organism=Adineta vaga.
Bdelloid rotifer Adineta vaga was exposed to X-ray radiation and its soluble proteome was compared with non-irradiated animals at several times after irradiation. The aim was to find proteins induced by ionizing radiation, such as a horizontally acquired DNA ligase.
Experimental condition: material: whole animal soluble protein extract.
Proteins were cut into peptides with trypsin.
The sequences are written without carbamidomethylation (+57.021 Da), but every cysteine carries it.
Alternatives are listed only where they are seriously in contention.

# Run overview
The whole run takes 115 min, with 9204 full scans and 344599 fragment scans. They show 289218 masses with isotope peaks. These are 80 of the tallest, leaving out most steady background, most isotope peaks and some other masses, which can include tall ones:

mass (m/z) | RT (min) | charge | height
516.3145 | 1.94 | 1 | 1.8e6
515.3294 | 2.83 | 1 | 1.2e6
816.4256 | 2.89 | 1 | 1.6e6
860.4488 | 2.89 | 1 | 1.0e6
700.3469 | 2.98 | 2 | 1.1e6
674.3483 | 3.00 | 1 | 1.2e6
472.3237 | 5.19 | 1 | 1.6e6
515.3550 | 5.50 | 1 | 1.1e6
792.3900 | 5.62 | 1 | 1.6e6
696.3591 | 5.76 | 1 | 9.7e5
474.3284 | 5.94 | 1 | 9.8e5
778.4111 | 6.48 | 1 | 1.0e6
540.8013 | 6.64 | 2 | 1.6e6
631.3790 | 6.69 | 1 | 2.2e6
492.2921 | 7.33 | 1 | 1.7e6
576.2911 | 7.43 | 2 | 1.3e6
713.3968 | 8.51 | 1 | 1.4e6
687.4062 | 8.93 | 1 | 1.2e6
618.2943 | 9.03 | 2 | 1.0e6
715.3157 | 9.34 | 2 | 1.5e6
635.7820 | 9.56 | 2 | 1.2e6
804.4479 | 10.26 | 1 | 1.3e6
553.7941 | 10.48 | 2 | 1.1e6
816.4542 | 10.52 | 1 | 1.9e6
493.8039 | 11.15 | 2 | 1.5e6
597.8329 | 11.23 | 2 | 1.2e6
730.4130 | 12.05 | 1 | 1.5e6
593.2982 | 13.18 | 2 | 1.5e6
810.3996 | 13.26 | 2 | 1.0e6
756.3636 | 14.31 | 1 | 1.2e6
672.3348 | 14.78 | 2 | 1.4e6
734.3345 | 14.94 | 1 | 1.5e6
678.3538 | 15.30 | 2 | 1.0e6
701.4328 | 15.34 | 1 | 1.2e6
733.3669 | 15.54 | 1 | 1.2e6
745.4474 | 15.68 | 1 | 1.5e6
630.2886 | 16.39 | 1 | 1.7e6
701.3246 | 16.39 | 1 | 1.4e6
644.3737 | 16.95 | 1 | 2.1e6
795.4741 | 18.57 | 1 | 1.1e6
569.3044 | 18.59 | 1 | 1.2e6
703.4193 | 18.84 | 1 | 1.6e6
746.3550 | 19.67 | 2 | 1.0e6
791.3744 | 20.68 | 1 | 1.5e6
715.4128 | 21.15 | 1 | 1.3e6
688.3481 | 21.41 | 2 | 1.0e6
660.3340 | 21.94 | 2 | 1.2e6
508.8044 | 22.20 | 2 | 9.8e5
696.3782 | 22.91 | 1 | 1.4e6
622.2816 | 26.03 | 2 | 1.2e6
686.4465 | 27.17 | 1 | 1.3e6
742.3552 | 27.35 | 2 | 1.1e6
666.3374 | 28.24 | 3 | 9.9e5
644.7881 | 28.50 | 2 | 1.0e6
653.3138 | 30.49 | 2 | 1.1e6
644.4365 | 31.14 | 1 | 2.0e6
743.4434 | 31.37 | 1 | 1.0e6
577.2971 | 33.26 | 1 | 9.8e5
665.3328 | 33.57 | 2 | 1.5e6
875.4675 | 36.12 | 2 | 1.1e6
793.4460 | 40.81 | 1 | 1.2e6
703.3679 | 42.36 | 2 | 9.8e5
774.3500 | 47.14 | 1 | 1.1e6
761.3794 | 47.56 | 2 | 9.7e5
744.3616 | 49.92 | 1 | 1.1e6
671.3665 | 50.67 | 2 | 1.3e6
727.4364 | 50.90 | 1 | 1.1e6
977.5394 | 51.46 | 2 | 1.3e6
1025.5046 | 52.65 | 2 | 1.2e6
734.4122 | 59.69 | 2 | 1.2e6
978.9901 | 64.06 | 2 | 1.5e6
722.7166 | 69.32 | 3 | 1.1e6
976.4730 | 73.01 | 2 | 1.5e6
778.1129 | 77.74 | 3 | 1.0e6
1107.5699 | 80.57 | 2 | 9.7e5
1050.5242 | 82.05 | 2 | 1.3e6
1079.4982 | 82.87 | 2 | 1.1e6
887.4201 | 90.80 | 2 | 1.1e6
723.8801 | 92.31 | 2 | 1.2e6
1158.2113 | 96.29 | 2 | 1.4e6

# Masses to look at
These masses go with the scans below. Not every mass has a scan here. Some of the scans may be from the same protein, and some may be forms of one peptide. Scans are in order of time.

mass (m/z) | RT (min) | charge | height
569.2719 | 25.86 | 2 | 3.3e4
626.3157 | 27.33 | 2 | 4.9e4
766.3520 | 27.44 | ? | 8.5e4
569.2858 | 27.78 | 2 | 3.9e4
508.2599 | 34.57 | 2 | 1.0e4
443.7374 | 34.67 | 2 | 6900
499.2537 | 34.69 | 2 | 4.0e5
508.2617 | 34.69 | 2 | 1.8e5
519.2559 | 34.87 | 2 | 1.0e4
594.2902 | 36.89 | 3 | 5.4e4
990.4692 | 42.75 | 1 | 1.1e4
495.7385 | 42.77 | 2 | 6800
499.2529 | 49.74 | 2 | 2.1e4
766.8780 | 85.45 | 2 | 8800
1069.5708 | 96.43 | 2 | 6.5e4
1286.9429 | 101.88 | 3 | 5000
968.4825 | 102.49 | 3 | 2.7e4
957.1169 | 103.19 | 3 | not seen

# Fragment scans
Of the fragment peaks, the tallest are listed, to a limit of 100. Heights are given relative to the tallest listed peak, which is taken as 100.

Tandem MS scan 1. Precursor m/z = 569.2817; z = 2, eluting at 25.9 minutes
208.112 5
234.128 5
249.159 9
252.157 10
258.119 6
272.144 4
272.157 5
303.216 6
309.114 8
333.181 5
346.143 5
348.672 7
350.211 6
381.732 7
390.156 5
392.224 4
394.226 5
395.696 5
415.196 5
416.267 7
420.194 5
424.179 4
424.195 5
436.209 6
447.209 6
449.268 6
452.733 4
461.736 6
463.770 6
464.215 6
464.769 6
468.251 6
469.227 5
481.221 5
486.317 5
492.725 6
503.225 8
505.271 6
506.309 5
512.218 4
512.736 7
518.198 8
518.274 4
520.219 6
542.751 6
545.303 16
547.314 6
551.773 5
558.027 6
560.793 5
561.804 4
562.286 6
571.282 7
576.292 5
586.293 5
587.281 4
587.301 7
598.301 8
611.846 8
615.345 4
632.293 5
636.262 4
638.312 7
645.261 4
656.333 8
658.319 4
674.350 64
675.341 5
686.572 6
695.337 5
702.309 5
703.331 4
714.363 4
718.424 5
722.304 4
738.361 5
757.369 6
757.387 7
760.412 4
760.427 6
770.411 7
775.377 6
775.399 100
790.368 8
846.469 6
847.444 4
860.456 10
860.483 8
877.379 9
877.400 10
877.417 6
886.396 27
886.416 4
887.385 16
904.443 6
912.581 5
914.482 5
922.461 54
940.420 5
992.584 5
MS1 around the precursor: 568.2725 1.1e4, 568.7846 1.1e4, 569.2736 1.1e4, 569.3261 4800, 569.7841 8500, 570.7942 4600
Peptide call: TNFTEEQIR (confident)
Protein: EF-hand domain-containing protein (EDS130_LOCUS6691, A0A813V7W7, Adineta ricciae)
Matched peaks:
- 346.14: b3-NH3+
- 416.27: y3+
- 452.73: y7-H2O++
- 461.74: y7++
- 464.22: b4+
- 545.30: y4+
- 656.33: y5-H2O+
- 674.35: y5+
- 722.30: b6+
- 757.39: y6-H2O+
- 775.40: y6+
- 904.44: y7-H2O+
- 922.46: y7+

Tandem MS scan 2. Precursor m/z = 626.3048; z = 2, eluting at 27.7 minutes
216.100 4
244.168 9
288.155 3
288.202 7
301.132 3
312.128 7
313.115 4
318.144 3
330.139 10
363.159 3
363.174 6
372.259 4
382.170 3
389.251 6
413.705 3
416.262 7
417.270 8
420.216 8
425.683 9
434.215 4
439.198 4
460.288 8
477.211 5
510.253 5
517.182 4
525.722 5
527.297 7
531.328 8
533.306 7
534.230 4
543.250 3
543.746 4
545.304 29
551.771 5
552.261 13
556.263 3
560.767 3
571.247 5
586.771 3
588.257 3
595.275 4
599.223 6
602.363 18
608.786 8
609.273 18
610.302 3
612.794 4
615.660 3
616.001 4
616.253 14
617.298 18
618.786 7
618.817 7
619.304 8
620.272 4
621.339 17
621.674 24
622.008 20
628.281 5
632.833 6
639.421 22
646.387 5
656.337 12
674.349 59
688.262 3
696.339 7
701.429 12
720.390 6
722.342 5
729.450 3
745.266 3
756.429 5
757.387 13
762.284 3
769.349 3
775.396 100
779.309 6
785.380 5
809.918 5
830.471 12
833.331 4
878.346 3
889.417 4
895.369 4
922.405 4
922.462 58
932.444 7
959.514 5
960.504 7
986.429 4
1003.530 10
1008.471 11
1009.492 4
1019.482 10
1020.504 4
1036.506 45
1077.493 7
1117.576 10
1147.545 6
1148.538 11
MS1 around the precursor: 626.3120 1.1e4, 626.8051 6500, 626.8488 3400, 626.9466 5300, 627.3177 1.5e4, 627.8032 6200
Against scan 1, the neutral mass is about 114.05 Da heavier. Shared peaks include scan 1's y3+, y4+, y5+, y6+ and y7+.
Peptide call: NTNFTEEQIR (confident)
Protein: EF-hand domain-containing protein (EDS130_LOCUS6691, A0A813V7W7, Adineta ricciae)
Matched peaks:
- 216.10: b2+
- 288.20: y2+
- 312.13: b3-H2O+
- 313.12: b3-NH3+
- 330.14: b3+
- 416.26: y3+
- 477.21: b4+
- 527.30: y4-H2O+
- 545.30: y4+
- 560.77: y9-NH3++
- 617.30: prec-H2O++
- 656.34: y5-H2O+
- 674.35: y5+
- 757.39: y6-H2O+
- 775.40: y6+
- 922.46: y7+
- 1019.48: y8-NH3+
- 1036.51: y8+
- 1077.49: b9+

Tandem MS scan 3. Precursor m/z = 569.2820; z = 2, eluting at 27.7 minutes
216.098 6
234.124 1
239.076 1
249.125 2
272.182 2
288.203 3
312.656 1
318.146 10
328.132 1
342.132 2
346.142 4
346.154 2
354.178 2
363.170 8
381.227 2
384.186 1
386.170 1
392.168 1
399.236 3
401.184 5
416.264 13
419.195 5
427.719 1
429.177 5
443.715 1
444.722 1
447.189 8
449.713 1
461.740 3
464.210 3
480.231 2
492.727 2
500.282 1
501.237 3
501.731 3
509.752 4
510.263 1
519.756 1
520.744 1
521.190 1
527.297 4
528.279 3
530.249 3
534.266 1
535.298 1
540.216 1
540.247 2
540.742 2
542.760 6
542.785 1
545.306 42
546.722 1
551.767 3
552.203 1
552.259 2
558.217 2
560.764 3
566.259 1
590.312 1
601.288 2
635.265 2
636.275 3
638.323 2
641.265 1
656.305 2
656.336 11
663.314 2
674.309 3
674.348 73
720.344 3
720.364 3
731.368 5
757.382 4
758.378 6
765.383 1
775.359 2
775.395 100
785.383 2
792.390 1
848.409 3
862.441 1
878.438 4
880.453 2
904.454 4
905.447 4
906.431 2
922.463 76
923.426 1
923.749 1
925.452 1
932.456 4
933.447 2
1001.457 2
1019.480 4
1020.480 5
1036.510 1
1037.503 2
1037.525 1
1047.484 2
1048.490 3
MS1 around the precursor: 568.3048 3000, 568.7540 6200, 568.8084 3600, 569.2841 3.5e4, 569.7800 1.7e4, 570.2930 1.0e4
The same precursor as scan 1, but 2 min later. Recurring here: scan 1's b4+, y3+, y4+, y5+, y6+, y7+ and y7++.
Peptide call: TNFTEEQIR (confident)
Protein: EF-hand domain-containing protein (EDS130_LOCUS6691, A0A813V7W7, Adineta ricciae)
Matched peaks:
- 216.10: b2+
- 249.13: FT internal
- 288.20: y2+
- 346.14: b3-NH3+
- 363.17: b3+
- 399.24: y3-NH3+
- 416.26: y3+
- 447.19: b4-NH3+
- 461.74: y7++
- 464.21: b4+
- 509.75: y8-H2O++
- 527.30: y4-H2O+
- 528.28: y4-NH3+
- 545.31: y4+
- 560.76: prec-NH3++
- 656.34: y5-H2O+
- 674.35: y5+
- 757.38: y6-H2O+
- 758.38: y6-NH3+
- 775.40: y6+
- 904.45: y7-H2O+
- 905.45: y7-NH3+
- 922.46: y7+
- 1019.48: y8-NH3+
- 1020.48: y8-NH3+ isotope
- 1036.51: y8+

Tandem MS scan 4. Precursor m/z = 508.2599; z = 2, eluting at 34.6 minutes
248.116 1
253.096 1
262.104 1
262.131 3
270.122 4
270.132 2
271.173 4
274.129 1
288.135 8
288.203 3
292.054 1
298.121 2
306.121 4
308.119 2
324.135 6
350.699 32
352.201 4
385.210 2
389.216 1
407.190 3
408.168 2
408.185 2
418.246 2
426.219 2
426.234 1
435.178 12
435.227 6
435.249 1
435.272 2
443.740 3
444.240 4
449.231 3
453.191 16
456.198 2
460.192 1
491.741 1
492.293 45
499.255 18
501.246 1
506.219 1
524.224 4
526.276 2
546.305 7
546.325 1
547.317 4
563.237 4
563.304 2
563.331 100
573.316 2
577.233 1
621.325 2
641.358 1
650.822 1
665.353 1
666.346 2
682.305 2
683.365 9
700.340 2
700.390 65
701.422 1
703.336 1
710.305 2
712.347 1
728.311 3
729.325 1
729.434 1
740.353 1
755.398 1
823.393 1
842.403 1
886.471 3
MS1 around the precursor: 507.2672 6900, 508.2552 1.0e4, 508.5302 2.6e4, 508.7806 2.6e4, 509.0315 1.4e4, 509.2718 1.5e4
Peptide call: EWHAGFLR (likely); EWHAGFIR (unlikely)
Protein: EF-hand domain-containing protein (EDS130_LOCUS6691, A0A813V7W7, Adineta ricciae)
Matched peaks for the leading candidate:
- 271.17: y2-NH3+
- 288.14: a2+
- 288.20: y2+
- 298.12: b2-H2O+
- 350.70: y6++
- 389.22: AGFL internal
- 418.25: y3-NH3+
- 435.18: b3-H2O+
- 435.23: y7-NH3++
- 435.27: y3+
- 443.74: y7++
- 453.19: b3+
- 492.29: y4+
- 499.26: prec-H2O++
- 506.22: b4-H2O+
- 524.22: b4+
- 546.31: y5-NH3+
- 563.24: b5-H2O+
- 563.33: y5+
- 683.37: y6-NH3+
- 700.39: y6+
- 710.31: b6-H2O+
- 728.31: b6+
- 823.39: b7-H2O+
- 886.47: y7+

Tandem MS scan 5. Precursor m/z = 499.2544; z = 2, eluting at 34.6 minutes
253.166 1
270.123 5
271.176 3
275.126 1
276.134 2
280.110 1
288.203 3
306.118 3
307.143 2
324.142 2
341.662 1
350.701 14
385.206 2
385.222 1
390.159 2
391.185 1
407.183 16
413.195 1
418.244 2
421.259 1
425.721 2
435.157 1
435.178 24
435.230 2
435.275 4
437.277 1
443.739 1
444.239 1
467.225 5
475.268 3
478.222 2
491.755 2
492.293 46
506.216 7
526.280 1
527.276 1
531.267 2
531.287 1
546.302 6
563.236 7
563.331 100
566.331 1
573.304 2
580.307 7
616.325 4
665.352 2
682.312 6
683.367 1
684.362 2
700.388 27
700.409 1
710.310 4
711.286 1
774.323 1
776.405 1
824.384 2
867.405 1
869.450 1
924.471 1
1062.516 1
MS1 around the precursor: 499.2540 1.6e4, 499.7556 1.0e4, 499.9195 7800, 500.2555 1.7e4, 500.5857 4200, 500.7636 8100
Peptide call: [Glu->pyro-Glu]-EWHAGFLR (possible); [Glu->pyro-Glu]-EWHAGFIR (possible)
Protein: EF-hand domain-containing protein (EDS130_LOCUS6691, A0A813V7W7, Adineta ricciae)
Matched peaks for the leading candidate:
- 270.12: a2+
- 271.18: y2-NH3+
- 276.13: AGF internal
- 280.11: b2-H2O+
- 288.20: y2+
- 350.70: y6++
- 407.18: a3+
- 413.20: HAGF internal
- 418.24: y3-NH3+
- 435.18: b3+
- 435.23: y7-NH3++
- 435.28: y3+
- 443.74: y7++
- 475.27: y4-NH3+
- 478.22: a4+
- 492.29: y4+
- 506.22: b4+
- 546.30: y5-NH3+
- 563.24: b5+
- 563.33: y5+
- 682.31: a6+
- 683.37: y6-NH3+
- 700.39: y6+
- 710.31: b6+
- 869.45: y7-NH3+

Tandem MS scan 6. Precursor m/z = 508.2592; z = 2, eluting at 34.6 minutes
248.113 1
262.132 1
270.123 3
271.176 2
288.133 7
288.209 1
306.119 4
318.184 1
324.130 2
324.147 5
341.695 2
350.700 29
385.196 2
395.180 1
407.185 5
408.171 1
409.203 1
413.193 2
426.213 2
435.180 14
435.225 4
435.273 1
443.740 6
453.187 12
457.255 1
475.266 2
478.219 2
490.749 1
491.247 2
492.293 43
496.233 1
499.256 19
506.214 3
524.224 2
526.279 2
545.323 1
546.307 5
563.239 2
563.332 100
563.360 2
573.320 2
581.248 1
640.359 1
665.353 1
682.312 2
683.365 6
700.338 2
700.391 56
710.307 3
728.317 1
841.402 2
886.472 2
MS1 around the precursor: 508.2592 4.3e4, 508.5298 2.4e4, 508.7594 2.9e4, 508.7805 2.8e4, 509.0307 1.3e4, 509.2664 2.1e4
Peptide call: EWHAGFLR (likely); EWHAGFIR (unlikely)
Protein: EF-hand domain-containing protein (EDS130_LOCUS6691, A0A813V7W7, Adineta ricciae)
Matched peaks for the leading candidate:
- 271.18: y2-NH3+
- 288.13: a2+
- 318.18: GFL internal
- 324.15: WH internal
- 350.70: y6++
- 413.19: HAGF internal
- 435.18: b3-H2O+
- 435.23: y7-NH3++
- 435.27: y3+
- 443.74: y7++
- 453.19: b3+
- 475.27: y4-NH3+
- 492.29: y4+
- 496.23: a4+
- 499.26: prec-H2O++
- 506.21: b4-H2O+
- 524.22: b4+
- 546.31: y5-NH3+
- 563.24: b5-H2O+
- 563.33: y5+
- 581.25: b5+
- 683.37: y6-NH3+
- 700.39: y6+
- 710.31: b6-H2O+
- 728.32: b6+
- 841.40: b7+
- 886.47: y7+

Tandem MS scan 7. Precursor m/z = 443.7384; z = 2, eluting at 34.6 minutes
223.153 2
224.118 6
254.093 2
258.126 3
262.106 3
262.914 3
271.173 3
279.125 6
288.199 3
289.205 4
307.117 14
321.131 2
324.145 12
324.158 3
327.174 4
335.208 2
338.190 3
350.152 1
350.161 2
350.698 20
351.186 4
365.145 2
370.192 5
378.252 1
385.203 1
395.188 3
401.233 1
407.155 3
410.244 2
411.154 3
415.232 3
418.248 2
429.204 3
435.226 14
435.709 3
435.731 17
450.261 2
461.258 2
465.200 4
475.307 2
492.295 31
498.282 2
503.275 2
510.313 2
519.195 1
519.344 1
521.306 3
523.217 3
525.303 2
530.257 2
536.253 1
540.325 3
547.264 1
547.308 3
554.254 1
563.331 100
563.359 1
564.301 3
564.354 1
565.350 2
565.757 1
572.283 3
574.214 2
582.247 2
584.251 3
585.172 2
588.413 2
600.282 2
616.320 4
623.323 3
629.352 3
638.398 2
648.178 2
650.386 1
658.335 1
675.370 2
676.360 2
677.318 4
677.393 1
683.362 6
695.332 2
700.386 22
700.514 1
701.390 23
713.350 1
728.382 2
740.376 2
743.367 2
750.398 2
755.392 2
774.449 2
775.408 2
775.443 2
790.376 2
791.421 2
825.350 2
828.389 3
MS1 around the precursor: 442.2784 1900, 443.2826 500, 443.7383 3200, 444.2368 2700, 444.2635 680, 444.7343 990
Peptide call: WHAGFIR (possible); WHAGFLR (possible)
Protein: EF-hand domain-containing protein (EDS130_LOCUS6691, A0A813V7W7, Adineta ricciae)
Matched peaks for the leading candidate:
- 271.17: y2-NH3+
- 288.20: y2+
- 324.15: b2+
- 350.70: y6++
- 395.19: b3+
- 418.25: y3-NH3+
- 435.23: prec-NH3++
- 492.30: y4+
- 563.33: y5+
- 683.36: y6-NH3+
- 700.39: y6+

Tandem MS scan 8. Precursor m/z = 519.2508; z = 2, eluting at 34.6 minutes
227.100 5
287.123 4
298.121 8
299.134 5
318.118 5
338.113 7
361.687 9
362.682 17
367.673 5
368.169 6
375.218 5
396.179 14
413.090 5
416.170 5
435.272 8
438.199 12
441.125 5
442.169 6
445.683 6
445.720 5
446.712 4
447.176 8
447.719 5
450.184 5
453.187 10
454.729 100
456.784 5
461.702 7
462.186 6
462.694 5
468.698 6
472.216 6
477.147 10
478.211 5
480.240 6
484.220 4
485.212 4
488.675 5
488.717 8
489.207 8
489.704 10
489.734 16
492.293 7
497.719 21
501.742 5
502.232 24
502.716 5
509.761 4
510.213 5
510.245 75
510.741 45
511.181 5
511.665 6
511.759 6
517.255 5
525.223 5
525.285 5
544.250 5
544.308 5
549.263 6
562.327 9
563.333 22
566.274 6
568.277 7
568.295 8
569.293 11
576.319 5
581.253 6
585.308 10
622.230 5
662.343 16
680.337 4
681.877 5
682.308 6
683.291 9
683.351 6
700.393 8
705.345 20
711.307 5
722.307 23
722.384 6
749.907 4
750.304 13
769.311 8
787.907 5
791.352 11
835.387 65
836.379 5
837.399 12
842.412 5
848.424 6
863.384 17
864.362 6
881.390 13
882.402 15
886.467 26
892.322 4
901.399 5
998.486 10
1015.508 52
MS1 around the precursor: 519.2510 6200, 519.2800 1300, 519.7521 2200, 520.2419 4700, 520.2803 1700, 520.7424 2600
Peptide call: EWHAGFLR with a sodium ion in place of a proton (+21.982 Da); the site is not settled (unlikely); EWHAGFIR and a sodium ion in place of a proton (+21.982 Da), position not fixed by the fragments (unlikely)
Protein: EF-hand domain-containing protein (EDS130_LOCUS6691, A0A813V7W7, Adineta ricciae), if the peptide is right
Matched peaks for the leading candidate:
- 338.11: b2+
- 435.27: y3+
- 447.18: a3+
- 492.29: y4+
- 510.25: prec-H2O++
- 510.74: prec-NH3++
- 563.33: y5+
- 700.39: y6+
- 722.31: a6+
- 750.30: b6+
- 835.39: a7+
- 863.38: b7+
- 886.47: y7+

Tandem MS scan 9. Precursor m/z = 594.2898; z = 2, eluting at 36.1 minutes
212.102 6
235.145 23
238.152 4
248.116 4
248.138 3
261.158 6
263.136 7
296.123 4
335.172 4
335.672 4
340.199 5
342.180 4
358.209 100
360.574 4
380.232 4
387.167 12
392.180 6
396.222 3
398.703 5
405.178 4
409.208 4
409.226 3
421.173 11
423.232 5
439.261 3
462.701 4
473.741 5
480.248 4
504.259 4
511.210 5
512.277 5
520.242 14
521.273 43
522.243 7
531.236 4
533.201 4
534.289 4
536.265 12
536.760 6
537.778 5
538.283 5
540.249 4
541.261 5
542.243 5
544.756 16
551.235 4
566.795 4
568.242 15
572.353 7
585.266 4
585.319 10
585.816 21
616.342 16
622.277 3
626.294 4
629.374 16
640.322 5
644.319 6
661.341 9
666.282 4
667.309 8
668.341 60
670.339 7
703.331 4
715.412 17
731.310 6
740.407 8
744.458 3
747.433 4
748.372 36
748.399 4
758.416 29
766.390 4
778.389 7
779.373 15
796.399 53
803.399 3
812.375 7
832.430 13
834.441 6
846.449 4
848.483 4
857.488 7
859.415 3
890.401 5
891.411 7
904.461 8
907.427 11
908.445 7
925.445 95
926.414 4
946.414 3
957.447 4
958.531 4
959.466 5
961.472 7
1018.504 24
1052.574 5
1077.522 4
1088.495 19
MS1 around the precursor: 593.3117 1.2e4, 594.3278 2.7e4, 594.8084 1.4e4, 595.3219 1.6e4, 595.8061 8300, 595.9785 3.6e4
Peptide call: VYEQFYPGGK (confident)
Protein: EF-hand domain-containing protein (EDS130_LOCUS6691, A0A813V7W7, Adineta ricciae)
Matched peaks:
- 212.10: PGG internal
- 235.15: a2+
- 261.16: y3+
- 263.14: b2+
- 340.20: y4-H2O+
- 358.21: y4+
- 387.17: EQF-H2O internal
- 392.18: b3+
- 398.70: y7++
- 405.18: EQF internal
- 421.17: YEQ internal
- 520.24: b4+
- 521.27: y5+
- 544.76: y9++
- 568.24: YEQF internal
- 667.31: b5+
- 668.34: y6+
- 779.37: y7-NH3+
- 796.40: y7+
- 907.43: y8-H2O+
- 925.45: y8+
- 1088.50: y9+

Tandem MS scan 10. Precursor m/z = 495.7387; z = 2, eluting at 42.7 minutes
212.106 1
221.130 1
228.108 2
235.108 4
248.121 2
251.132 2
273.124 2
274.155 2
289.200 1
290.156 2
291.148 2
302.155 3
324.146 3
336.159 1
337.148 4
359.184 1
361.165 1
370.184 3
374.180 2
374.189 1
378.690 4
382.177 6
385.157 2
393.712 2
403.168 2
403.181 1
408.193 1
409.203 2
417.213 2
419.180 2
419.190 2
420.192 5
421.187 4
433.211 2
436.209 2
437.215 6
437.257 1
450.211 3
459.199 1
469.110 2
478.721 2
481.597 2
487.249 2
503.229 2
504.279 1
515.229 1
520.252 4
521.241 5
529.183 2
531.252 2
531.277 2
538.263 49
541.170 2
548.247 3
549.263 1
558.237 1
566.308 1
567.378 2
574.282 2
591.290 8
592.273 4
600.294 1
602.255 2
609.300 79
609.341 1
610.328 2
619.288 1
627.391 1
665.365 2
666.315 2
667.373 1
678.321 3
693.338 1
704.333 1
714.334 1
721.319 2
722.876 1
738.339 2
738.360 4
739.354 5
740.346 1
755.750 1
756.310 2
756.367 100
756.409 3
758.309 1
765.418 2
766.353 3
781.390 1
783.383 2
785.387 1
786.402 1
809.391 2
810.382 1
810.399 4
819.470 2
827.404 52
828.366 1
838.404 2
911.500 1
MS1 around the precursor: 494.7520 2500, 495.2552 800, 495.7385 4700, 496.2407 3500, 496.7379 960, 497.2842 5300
Peptide call: YAFATFDR (confident)
Protein: EF-hand domain-containing protein (EDS130_LOCUS6691, A0A813V7W7, Adineta ricciae)
Matched peaks:
- 235.11: b2+
- 378.69: y6++
- 382.18: b3+
- 420.19: y3-NH3+
- 437.22: y3+
- 520.25: y4-H2O+
- 521.24: y4-NH3+
- 538.26: y4+
- 591.29: y5-H2O+
- 592.27: y5-NH3+
- 609.30: y5+
- 738.36: y6-H2O+
- 756.37: y6+
- 809.39: y7-H2O+
- 810.38: y7-NH3+
- 827.40: y7+

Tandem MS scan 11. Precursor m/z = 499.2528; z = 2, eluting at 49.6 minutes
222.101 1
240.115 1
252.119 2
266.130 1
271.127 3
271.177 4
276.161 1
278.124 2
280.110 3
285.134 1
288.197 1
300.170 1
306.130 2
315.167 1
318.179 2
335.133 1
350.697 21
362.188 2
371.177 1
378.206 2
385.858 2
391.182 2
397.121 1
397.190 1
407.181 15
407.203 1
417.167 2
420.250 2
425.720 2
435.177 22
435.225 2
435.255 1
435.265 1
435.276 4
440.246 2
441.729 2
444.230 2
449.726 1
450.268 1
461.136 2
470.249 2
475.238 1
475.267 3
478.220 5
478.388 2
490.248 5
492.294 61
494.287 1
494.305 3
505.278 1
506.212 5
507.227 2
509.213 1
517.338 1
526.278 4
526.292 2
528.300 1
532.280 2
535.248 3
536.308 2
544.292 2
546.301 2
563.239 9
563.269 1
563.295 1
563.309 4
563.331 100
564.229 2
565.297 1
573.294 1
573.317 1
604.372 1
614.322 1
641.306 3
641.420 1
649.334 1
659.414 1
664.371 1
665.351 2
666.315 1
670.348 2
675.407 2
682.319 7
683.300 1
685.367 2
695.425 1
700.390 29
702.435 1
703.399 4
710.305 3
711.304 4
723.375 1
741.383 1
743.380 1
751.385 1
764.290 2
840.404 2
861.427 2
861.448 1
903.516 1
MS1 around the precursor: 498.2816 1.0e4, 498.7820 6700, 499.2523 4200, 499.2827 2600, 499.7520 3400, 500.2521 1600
Peptide call: [Glu->pyro-Glu]-EWHAGFLR (unlikely); [Glu->pyro-Glu]-EWHAGFIR (unlikely)
Protein: EF-hand domain-containing protein (EDS130_LOCUS6691, A0A813V7W7, Adineta ricciae), if the peptide is right
Matched peaks for the leading candidate:
- 271.18: y2-NH3+
- 280.11: b2-H2O+
- 350.70: y6++
- 407.18: a3+
- 417.17: b3-H2O+
- 435.18: b3+
- 435.23: y7-NH3++
- 435.28: y3+
- 475.27: y4-NH3+
- 478.22: a4+
- 490.25: prec-H2O++
- 492.29: y4+
- 506.21: b4+
- 546.30: y5-NH3+
- 563.24: b5+
- 563.33: y5+
- 700.39: y6+
- 710.31: b6+

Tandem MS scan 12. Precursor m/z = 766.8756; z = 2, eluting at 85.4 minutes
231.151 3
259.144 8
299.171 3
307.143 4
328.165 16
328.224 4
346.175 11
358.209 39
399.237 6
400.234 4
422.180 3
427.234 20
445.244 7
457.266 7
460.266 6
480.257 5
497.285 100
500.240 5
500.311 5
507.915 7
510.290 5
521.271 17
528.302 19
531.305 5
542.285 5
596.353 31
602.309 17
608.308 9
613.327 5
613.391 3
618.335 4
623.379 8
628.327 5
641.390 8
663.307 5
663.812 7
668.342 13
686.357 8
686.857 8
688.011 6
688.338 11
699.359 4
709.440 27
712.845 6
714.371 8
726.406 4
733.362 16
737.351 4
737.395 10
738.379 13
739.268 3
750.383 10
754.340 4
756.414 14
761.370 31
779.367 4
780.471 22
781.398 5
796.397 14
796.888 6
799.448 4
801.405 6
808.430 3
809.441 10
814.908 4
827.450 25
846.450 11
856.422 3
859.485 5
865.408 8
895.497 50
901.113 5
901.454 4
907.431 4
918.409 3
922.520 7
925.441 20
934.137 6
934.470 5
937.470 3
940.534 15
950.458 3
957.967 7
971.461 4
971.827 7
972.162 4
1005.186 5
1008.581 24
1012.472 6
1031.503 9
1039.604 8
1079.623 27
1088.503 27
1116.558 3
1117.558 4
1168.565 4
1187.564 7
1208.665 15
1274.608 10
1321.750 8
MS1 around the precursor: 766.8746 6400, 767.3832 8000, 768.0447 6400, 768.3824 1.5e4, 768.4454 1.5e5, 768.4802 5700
Relative to scan 9, this peptide measures about 345.17 Da heavier. Recurring here: that scan's y4+, y5+, y6+, y7+, y8+ and y9+. Moved by the same mass: scan 9's b2+ to 608.31 (b5+ here), b3+ to 737.35 (b6+ here), b4+ to 865.41 (b7+ here), b5+ to 1012.47 (b8+ here).
Peptide call: [Formyl]-FVAVYEQFYPGGK (likely)
Protein: EF-hand domain-containing protein (EDS130_LOCUS6691, A0A813V7W7, Adineta ricciae), if the peptide is right
Matched peaks:
- 328.17: b3-H2O+
- 346.18: b3+
- 358.21: y4+
- 427.23: b4-H2O+
- 445.24: b4+
- 521.27: y5+
- 608.31: b5+
- 668.34: y6+
- 737.35: b6+
- 779.37: y7-NH3+
- 796.40: y7+
- 865.41: b7+
- 907.43: y8-H2O+
- 925.44: y8+
- 1012.47: b8+
- 1088.50: y9+
- 1187.56: y10+

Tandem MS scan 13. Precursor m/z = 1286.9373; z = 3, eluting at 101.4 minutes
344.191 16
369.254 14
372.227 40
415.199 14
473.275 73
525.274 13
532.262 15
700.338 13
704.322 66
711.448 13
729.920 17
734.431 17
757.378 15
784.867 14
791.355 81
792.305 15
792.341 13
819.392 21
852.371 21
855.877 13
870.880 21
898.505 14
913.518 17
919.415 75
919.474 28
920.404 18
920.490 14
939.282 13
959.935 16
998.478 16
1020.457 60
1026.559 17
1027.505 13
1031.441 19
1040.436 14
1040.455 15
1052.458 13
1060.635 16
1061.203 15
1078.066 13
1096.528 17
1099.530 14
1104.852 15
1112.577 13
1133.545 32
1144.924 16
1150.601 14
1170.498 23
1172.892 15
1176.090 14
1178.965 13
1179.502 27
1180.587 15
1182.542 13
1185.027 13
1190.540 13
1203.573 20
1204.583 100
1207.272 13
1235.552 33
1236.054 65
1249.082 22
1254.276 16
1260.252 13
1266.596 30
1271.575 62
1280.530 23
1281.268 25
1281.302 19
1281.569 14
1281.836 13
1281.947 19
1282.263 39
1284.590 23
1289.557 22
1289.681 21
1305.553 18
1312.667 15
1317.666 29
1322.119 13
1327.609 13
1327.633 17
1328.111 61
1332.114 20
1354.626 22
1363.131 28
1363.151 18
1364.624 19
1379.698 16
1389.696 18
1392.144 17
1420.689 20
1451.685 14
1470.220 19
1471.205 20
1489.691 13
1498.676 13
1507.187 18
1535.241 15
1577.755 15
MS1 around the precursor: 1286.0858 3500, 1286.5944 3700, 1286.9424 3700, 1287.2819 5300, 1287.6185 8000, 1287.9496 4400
Peptide call: YAFATFDRDNN[Deamidated]GTIDFTEFMLAIALTQSGDLDER (likely); YAFATFDRDN[Deamidated]NGTIDFTEFMLAIALTQSGDLDER (unlikely)
Protein: EF-hand domain-containing protein (EDS130_LOCUS6691, A0A813V7W7, Adineta ricciae)
Matched peaks for the leading candidate:
- 369.25: LAIA internal
- 704.32: y6+
- 791.36: y7+
- 919.42: y8+
- 1020.46: y9+
- 1031.44: b18-H2O++
- 1040.46: b18++
- 1133.55: y10+
- 1170.50: b20-H2O++
- 1179.50: b20++
- 1204.58: y11+
- 1236.05: b21++
- 1271.58: b22++
- 1281.27: prec-NH3+++
- 1317.67: y12+
- 1328.11: b23++
- 1354.63: b24-H2O++

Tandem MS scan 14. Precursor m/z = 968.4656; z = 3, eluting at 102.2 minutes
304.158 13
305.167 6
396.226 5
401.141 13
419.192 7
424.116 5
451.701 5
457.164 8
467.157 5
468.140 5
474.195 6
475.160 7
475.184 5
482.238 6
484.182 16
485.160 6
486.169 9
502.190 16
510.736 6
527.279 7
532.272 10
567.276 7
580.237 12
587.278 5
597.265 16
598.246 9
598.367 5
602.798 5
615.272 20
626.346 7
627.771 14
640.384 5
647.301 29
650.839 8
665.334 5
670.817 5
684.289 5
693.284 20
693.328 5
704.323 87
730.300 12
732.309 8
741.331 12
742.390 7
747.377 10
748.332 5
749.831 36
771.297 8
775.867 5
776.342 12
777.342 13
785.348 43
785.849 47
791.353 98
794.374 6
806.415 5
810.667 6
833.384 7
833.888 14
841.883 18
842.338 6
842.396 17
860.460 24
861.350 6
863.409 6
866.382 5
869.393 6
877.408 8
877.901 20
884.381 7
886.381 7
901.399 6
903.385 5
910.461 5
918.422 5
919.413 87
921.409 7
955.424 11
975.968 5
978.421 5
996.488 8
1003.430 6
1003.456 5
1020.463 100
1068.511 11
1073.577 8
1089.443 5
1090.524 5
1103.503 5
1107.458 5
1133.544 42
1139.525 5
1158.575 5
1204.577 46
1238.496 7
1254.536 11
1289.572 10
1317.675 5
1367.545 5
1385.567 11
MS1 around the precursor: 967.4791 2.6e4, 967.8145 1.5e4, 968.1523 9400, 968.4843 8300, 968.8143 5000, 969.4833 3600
Peptide call: DNNGTIDFTEFM[Oxidation]LAIALTQSGDLDER as its M+1 isotope (probable)
Protein: EF-hand domain-containing protein (EDS130_LOCUS6691, A0A813V7W7, Adineta ricciae)
Matched peaks:
- 304.16: y2+
- 401.14: b4+
- 419.19: y3+
- 451.70: y8-NH3++
- 474.20: a5+
- 484.18: b5-H2O+
- 485.16: b5-NH3+
- 502.19: b5+
- 510.74: y9++
- 532.27: y4+
- 567.28: y10++
- 587.28: a6+
- 597.27: b6-H2O+
- 598.25: b6-NH3+
- 602.80: y11++
- 615.27: b6+
- 647.30: y5+
- 704.32: y6+
- 730.30: b7+
- 742.39: y14-H2O++
- 791.35: y7+
- 901.40: y8-H2O+
- 919.41: y8+
- 978.42: b9+
- 1003.43: y9-NH3+
- 1020.46: y9+
- 1089.44: b10-H2O+
- 1107.46: b10+
- 1133.54: y10+
- 1204.58: y11+
- 1254.54: b11+
- 1317.68: y12+

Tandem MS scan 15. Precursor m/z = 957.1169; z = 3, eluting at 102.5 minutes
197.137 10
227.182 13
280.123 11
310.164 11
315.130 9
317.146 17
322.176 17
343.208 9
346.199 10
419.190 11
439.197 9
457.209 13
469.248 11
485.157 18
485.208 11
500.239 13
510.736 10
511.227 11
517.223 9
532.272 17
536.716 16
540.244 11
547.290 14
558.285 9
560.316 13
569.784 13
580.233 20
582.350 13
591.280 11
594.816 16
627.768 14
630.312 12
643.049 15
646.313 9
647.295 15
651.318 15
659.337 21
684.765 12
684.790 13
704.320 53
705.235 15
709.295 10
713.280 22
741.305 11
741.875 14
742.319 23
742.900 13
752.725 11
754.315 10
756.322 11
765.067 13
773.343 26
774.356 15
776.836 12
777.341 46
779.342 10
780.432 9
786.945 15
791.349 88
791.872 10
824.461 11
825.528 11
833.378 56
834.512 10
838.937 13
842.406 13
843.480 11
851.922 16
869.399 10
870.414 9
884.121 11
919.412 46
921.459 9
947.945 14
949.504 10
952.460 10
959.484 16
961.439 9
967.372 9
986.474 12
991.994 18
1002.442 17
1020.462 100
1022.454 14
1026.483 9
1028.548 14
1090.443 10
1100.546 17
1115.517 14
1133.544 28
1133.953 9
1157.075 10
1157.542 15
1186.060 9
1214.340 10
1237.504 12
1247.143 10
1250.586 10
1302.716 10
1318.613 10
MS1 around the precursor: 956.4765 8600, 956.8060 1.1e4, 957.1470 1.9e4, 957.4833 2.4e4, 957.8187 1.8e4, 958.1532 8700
Peptide call: DN[Ammonia-loss]NGTIDFTEFMLAIALTQSGDLDER (unlikely); DNN[Ammonia-loss]GTIDFTEFMLAIALTQSGDLDER (unlikely)
Protein: EF-hand domain-containing protein (EDS130_LOCUS6691, A0A813V7W7, Adineta ricciae), if the peptide is right
Matched peaks for the leading candidate:
- 317.15: TQS internal
- 419.19: y3+
- 485.16: b5+
- 510.74: y9++
- 532.27: y4+
- 580.23: b6-H2O+
- 647.30: y5+
- 659.34: y12++
- 704.32: y6+
- 713.28: b7+
- 773.34: y7-H2O+
- 791.35: y7+
- 919.41: y8+
- 1002.44: y9-H2O+
- 1020.46: y9+
- 1090.44: b10+
- 1115.52: y10-H2O+
- 1133.54: y10+
- 1237.50: b11+

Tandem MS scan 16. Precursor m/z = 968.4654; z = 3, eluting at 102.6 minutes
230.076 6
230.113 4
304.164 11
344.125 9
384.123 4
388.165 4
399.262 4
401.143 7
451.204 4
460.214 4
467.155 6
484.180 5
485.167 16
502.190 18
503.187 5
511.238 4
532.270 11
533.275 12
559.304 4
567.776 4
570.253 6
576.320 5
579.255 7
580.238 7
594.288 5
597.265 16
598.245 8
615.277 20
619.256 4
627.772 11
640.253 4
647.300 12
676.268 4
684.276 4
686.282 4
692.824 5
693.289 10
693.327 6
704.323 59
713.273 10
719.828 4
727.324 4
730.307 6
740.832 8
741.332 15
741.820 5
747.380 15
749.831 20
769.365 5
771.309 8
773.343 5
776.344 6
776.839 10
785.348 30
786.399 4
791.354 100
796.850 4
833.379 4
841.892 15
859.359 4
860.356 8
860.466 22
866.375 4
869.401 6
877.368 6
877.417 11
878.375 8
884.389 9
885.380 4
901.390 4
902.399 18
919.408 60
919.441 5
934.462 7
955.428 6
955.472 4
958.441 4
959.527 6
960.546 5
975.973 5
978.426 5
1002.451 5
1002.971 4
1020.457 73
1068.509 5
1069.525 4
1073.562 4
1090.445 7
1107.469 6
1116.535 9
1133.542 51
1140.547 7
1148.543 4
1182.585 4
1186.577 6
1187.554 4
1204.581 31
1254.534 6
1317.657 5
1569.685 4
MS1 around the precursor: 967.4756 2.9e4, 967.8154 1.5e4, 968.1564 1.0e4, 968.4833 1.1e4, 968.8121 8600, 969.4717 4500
Peptide call: DNNGTIDFTEFM[Oxidation]LAIALTQSGDLDER as its M+1 isotope (probable)
Protein: EF-hand domain-containing protein (EDS130_LOCUS6691, A0A813V7W7, Adineta ricciae)
Matched peaks:
- 230.08: b2+
- 230.11: TQ internal
- 304.16: y2+
- 344.13: b3+
- 399.26: IALT internal
- 401.14: b4+
- 451.20: y8-H2O++
- 460.21: y8++
- 484.18: b5-H2O+
- 485.17: b5-NH3+
- 502.19: b5+
- 532.27: y4+
- 533.28: y4+ isotope
- 594.29: y11-NH3++
- 597.27: b6-H2O+
- 598.25: b6-NH3+
- 615.28: b6+
- 647.30: y5+
- 704.32: y6+
- 713.27: b7-NH3+
- 730.31: b7+
- 773.34: y7-H2O+
- 791.35: y7+
- 859.36: b8-H2O+
- 860.36: b8-NH3+
- 877.37: b8+
- 878.38: b8+ isotope
- 901.39: y8-H2O+
- 902.40: y8-NH3+
- 919.41: y8+
- 978.43: b9+
- 1002.45: y9-H2O+
- 1020.46: y9+
- 1090.45: b10-NH3+
- 1107.47: b10+
- 1116.54: y10-NH3+
- 1133.54: y10+
- 1186.58: y11-H2O+
- 1187.55: y11-NH3+
- 1204.58: y11+
- 1254.53: b11+
- 1317.66: y12+

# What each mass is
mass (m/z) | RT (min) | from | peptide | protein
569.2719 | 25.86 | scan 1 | TNFTEEQIR | EF-hand domain-containing protein (A0A813V7W7)
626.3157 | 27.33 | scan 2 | NTNFTEEQIR | EF-hand domain-containing protein (A0A813V7W7)
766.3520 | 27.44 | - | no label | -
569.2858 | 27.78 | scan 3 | TNFTEEQIR | EF-hand domain-containing protein (A0A813V7W7)
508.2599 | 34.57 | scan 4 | EWHAGFLR (I or L uncertain) | EF-hand domain-containing protein (A0A813V7W7)
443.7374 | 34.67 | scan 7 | WHAGFIR (I or L uncertain) | EF-hand domain-containing protein (A0A813V7W7)
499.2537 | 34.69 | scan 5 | [Glu->pyro-Glu]-EWHAGFLR (I or L uncertain) | EF-hand domain-containing protein (A0A813V7W7)
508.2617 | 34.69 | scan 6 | EWHAGFLR (I or L uncertain) | EF-hand domain-containing protein (A0A813V7W7)
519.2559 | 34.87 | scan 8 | EWHAGFLR + a sodium ion in place of a proton (+21.982 Da) (site open) (only a guess) | EF-hand domain-containing protein (A0A813V7W7), if the peptide is right
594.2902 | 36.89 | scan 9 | VYEQFYPGGK | EF-hand domain-containing protein (A0A813V7W7)
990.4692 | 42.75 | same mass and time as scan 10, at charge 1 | YAFATFDR | EF-hand domain-containing protein (A0A813V7W7)
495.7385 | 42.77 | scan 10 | YAFATFDR | EF-hand domain-containing protein (A0A813V7W7)
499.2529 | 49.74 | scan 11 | [Glu->pyro-Glu]-EWHAGFLR (only a guess) | EF-hand domain-containing protein (A0A813V7W7), if the peptide is right
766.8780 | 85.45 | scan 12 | [Formyl]-FVAVYEQFYPGGK (uncertain) | EF-hand domain-containing protein (A0A813V7W7), if the peptide is right
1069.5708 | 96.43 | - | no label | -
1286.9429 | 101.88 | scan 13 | YAFATFDRDNN[Deamidated]GTIDFTEFMLAIALTQSGDLDER (site uncertain) | EF-hand domain-containing protein (A0A813V7W7)
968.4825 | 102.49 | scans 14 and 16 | DNNGTIDFTEFM[Oxidation]LAIALTQSGDLDER as its M+1 isotope | EF-hand domain-containing protein (A0A813V7W7)
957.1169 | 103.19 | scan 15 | DN[Ammonia-loss]NGTIDFTEFMLAIALTQSGDLDER (only a guess) | EF-hand domain-containing protein (A0A813V7W7), if the peptide is right

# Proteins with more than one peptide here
- Scans 1, 2, 3, 4, 5, 6, 7, 9, 10, 13, 14 and 16: 8 peptides of EF-hand domain-containing protein (EDS130_LOCUS6691, A0A813V7W7, Adineta ricciae). These scans cover residues 25-42, 57-66 and 73-106 of its 214 residues. Scans 8, 11, 12 and 15 may belong here too.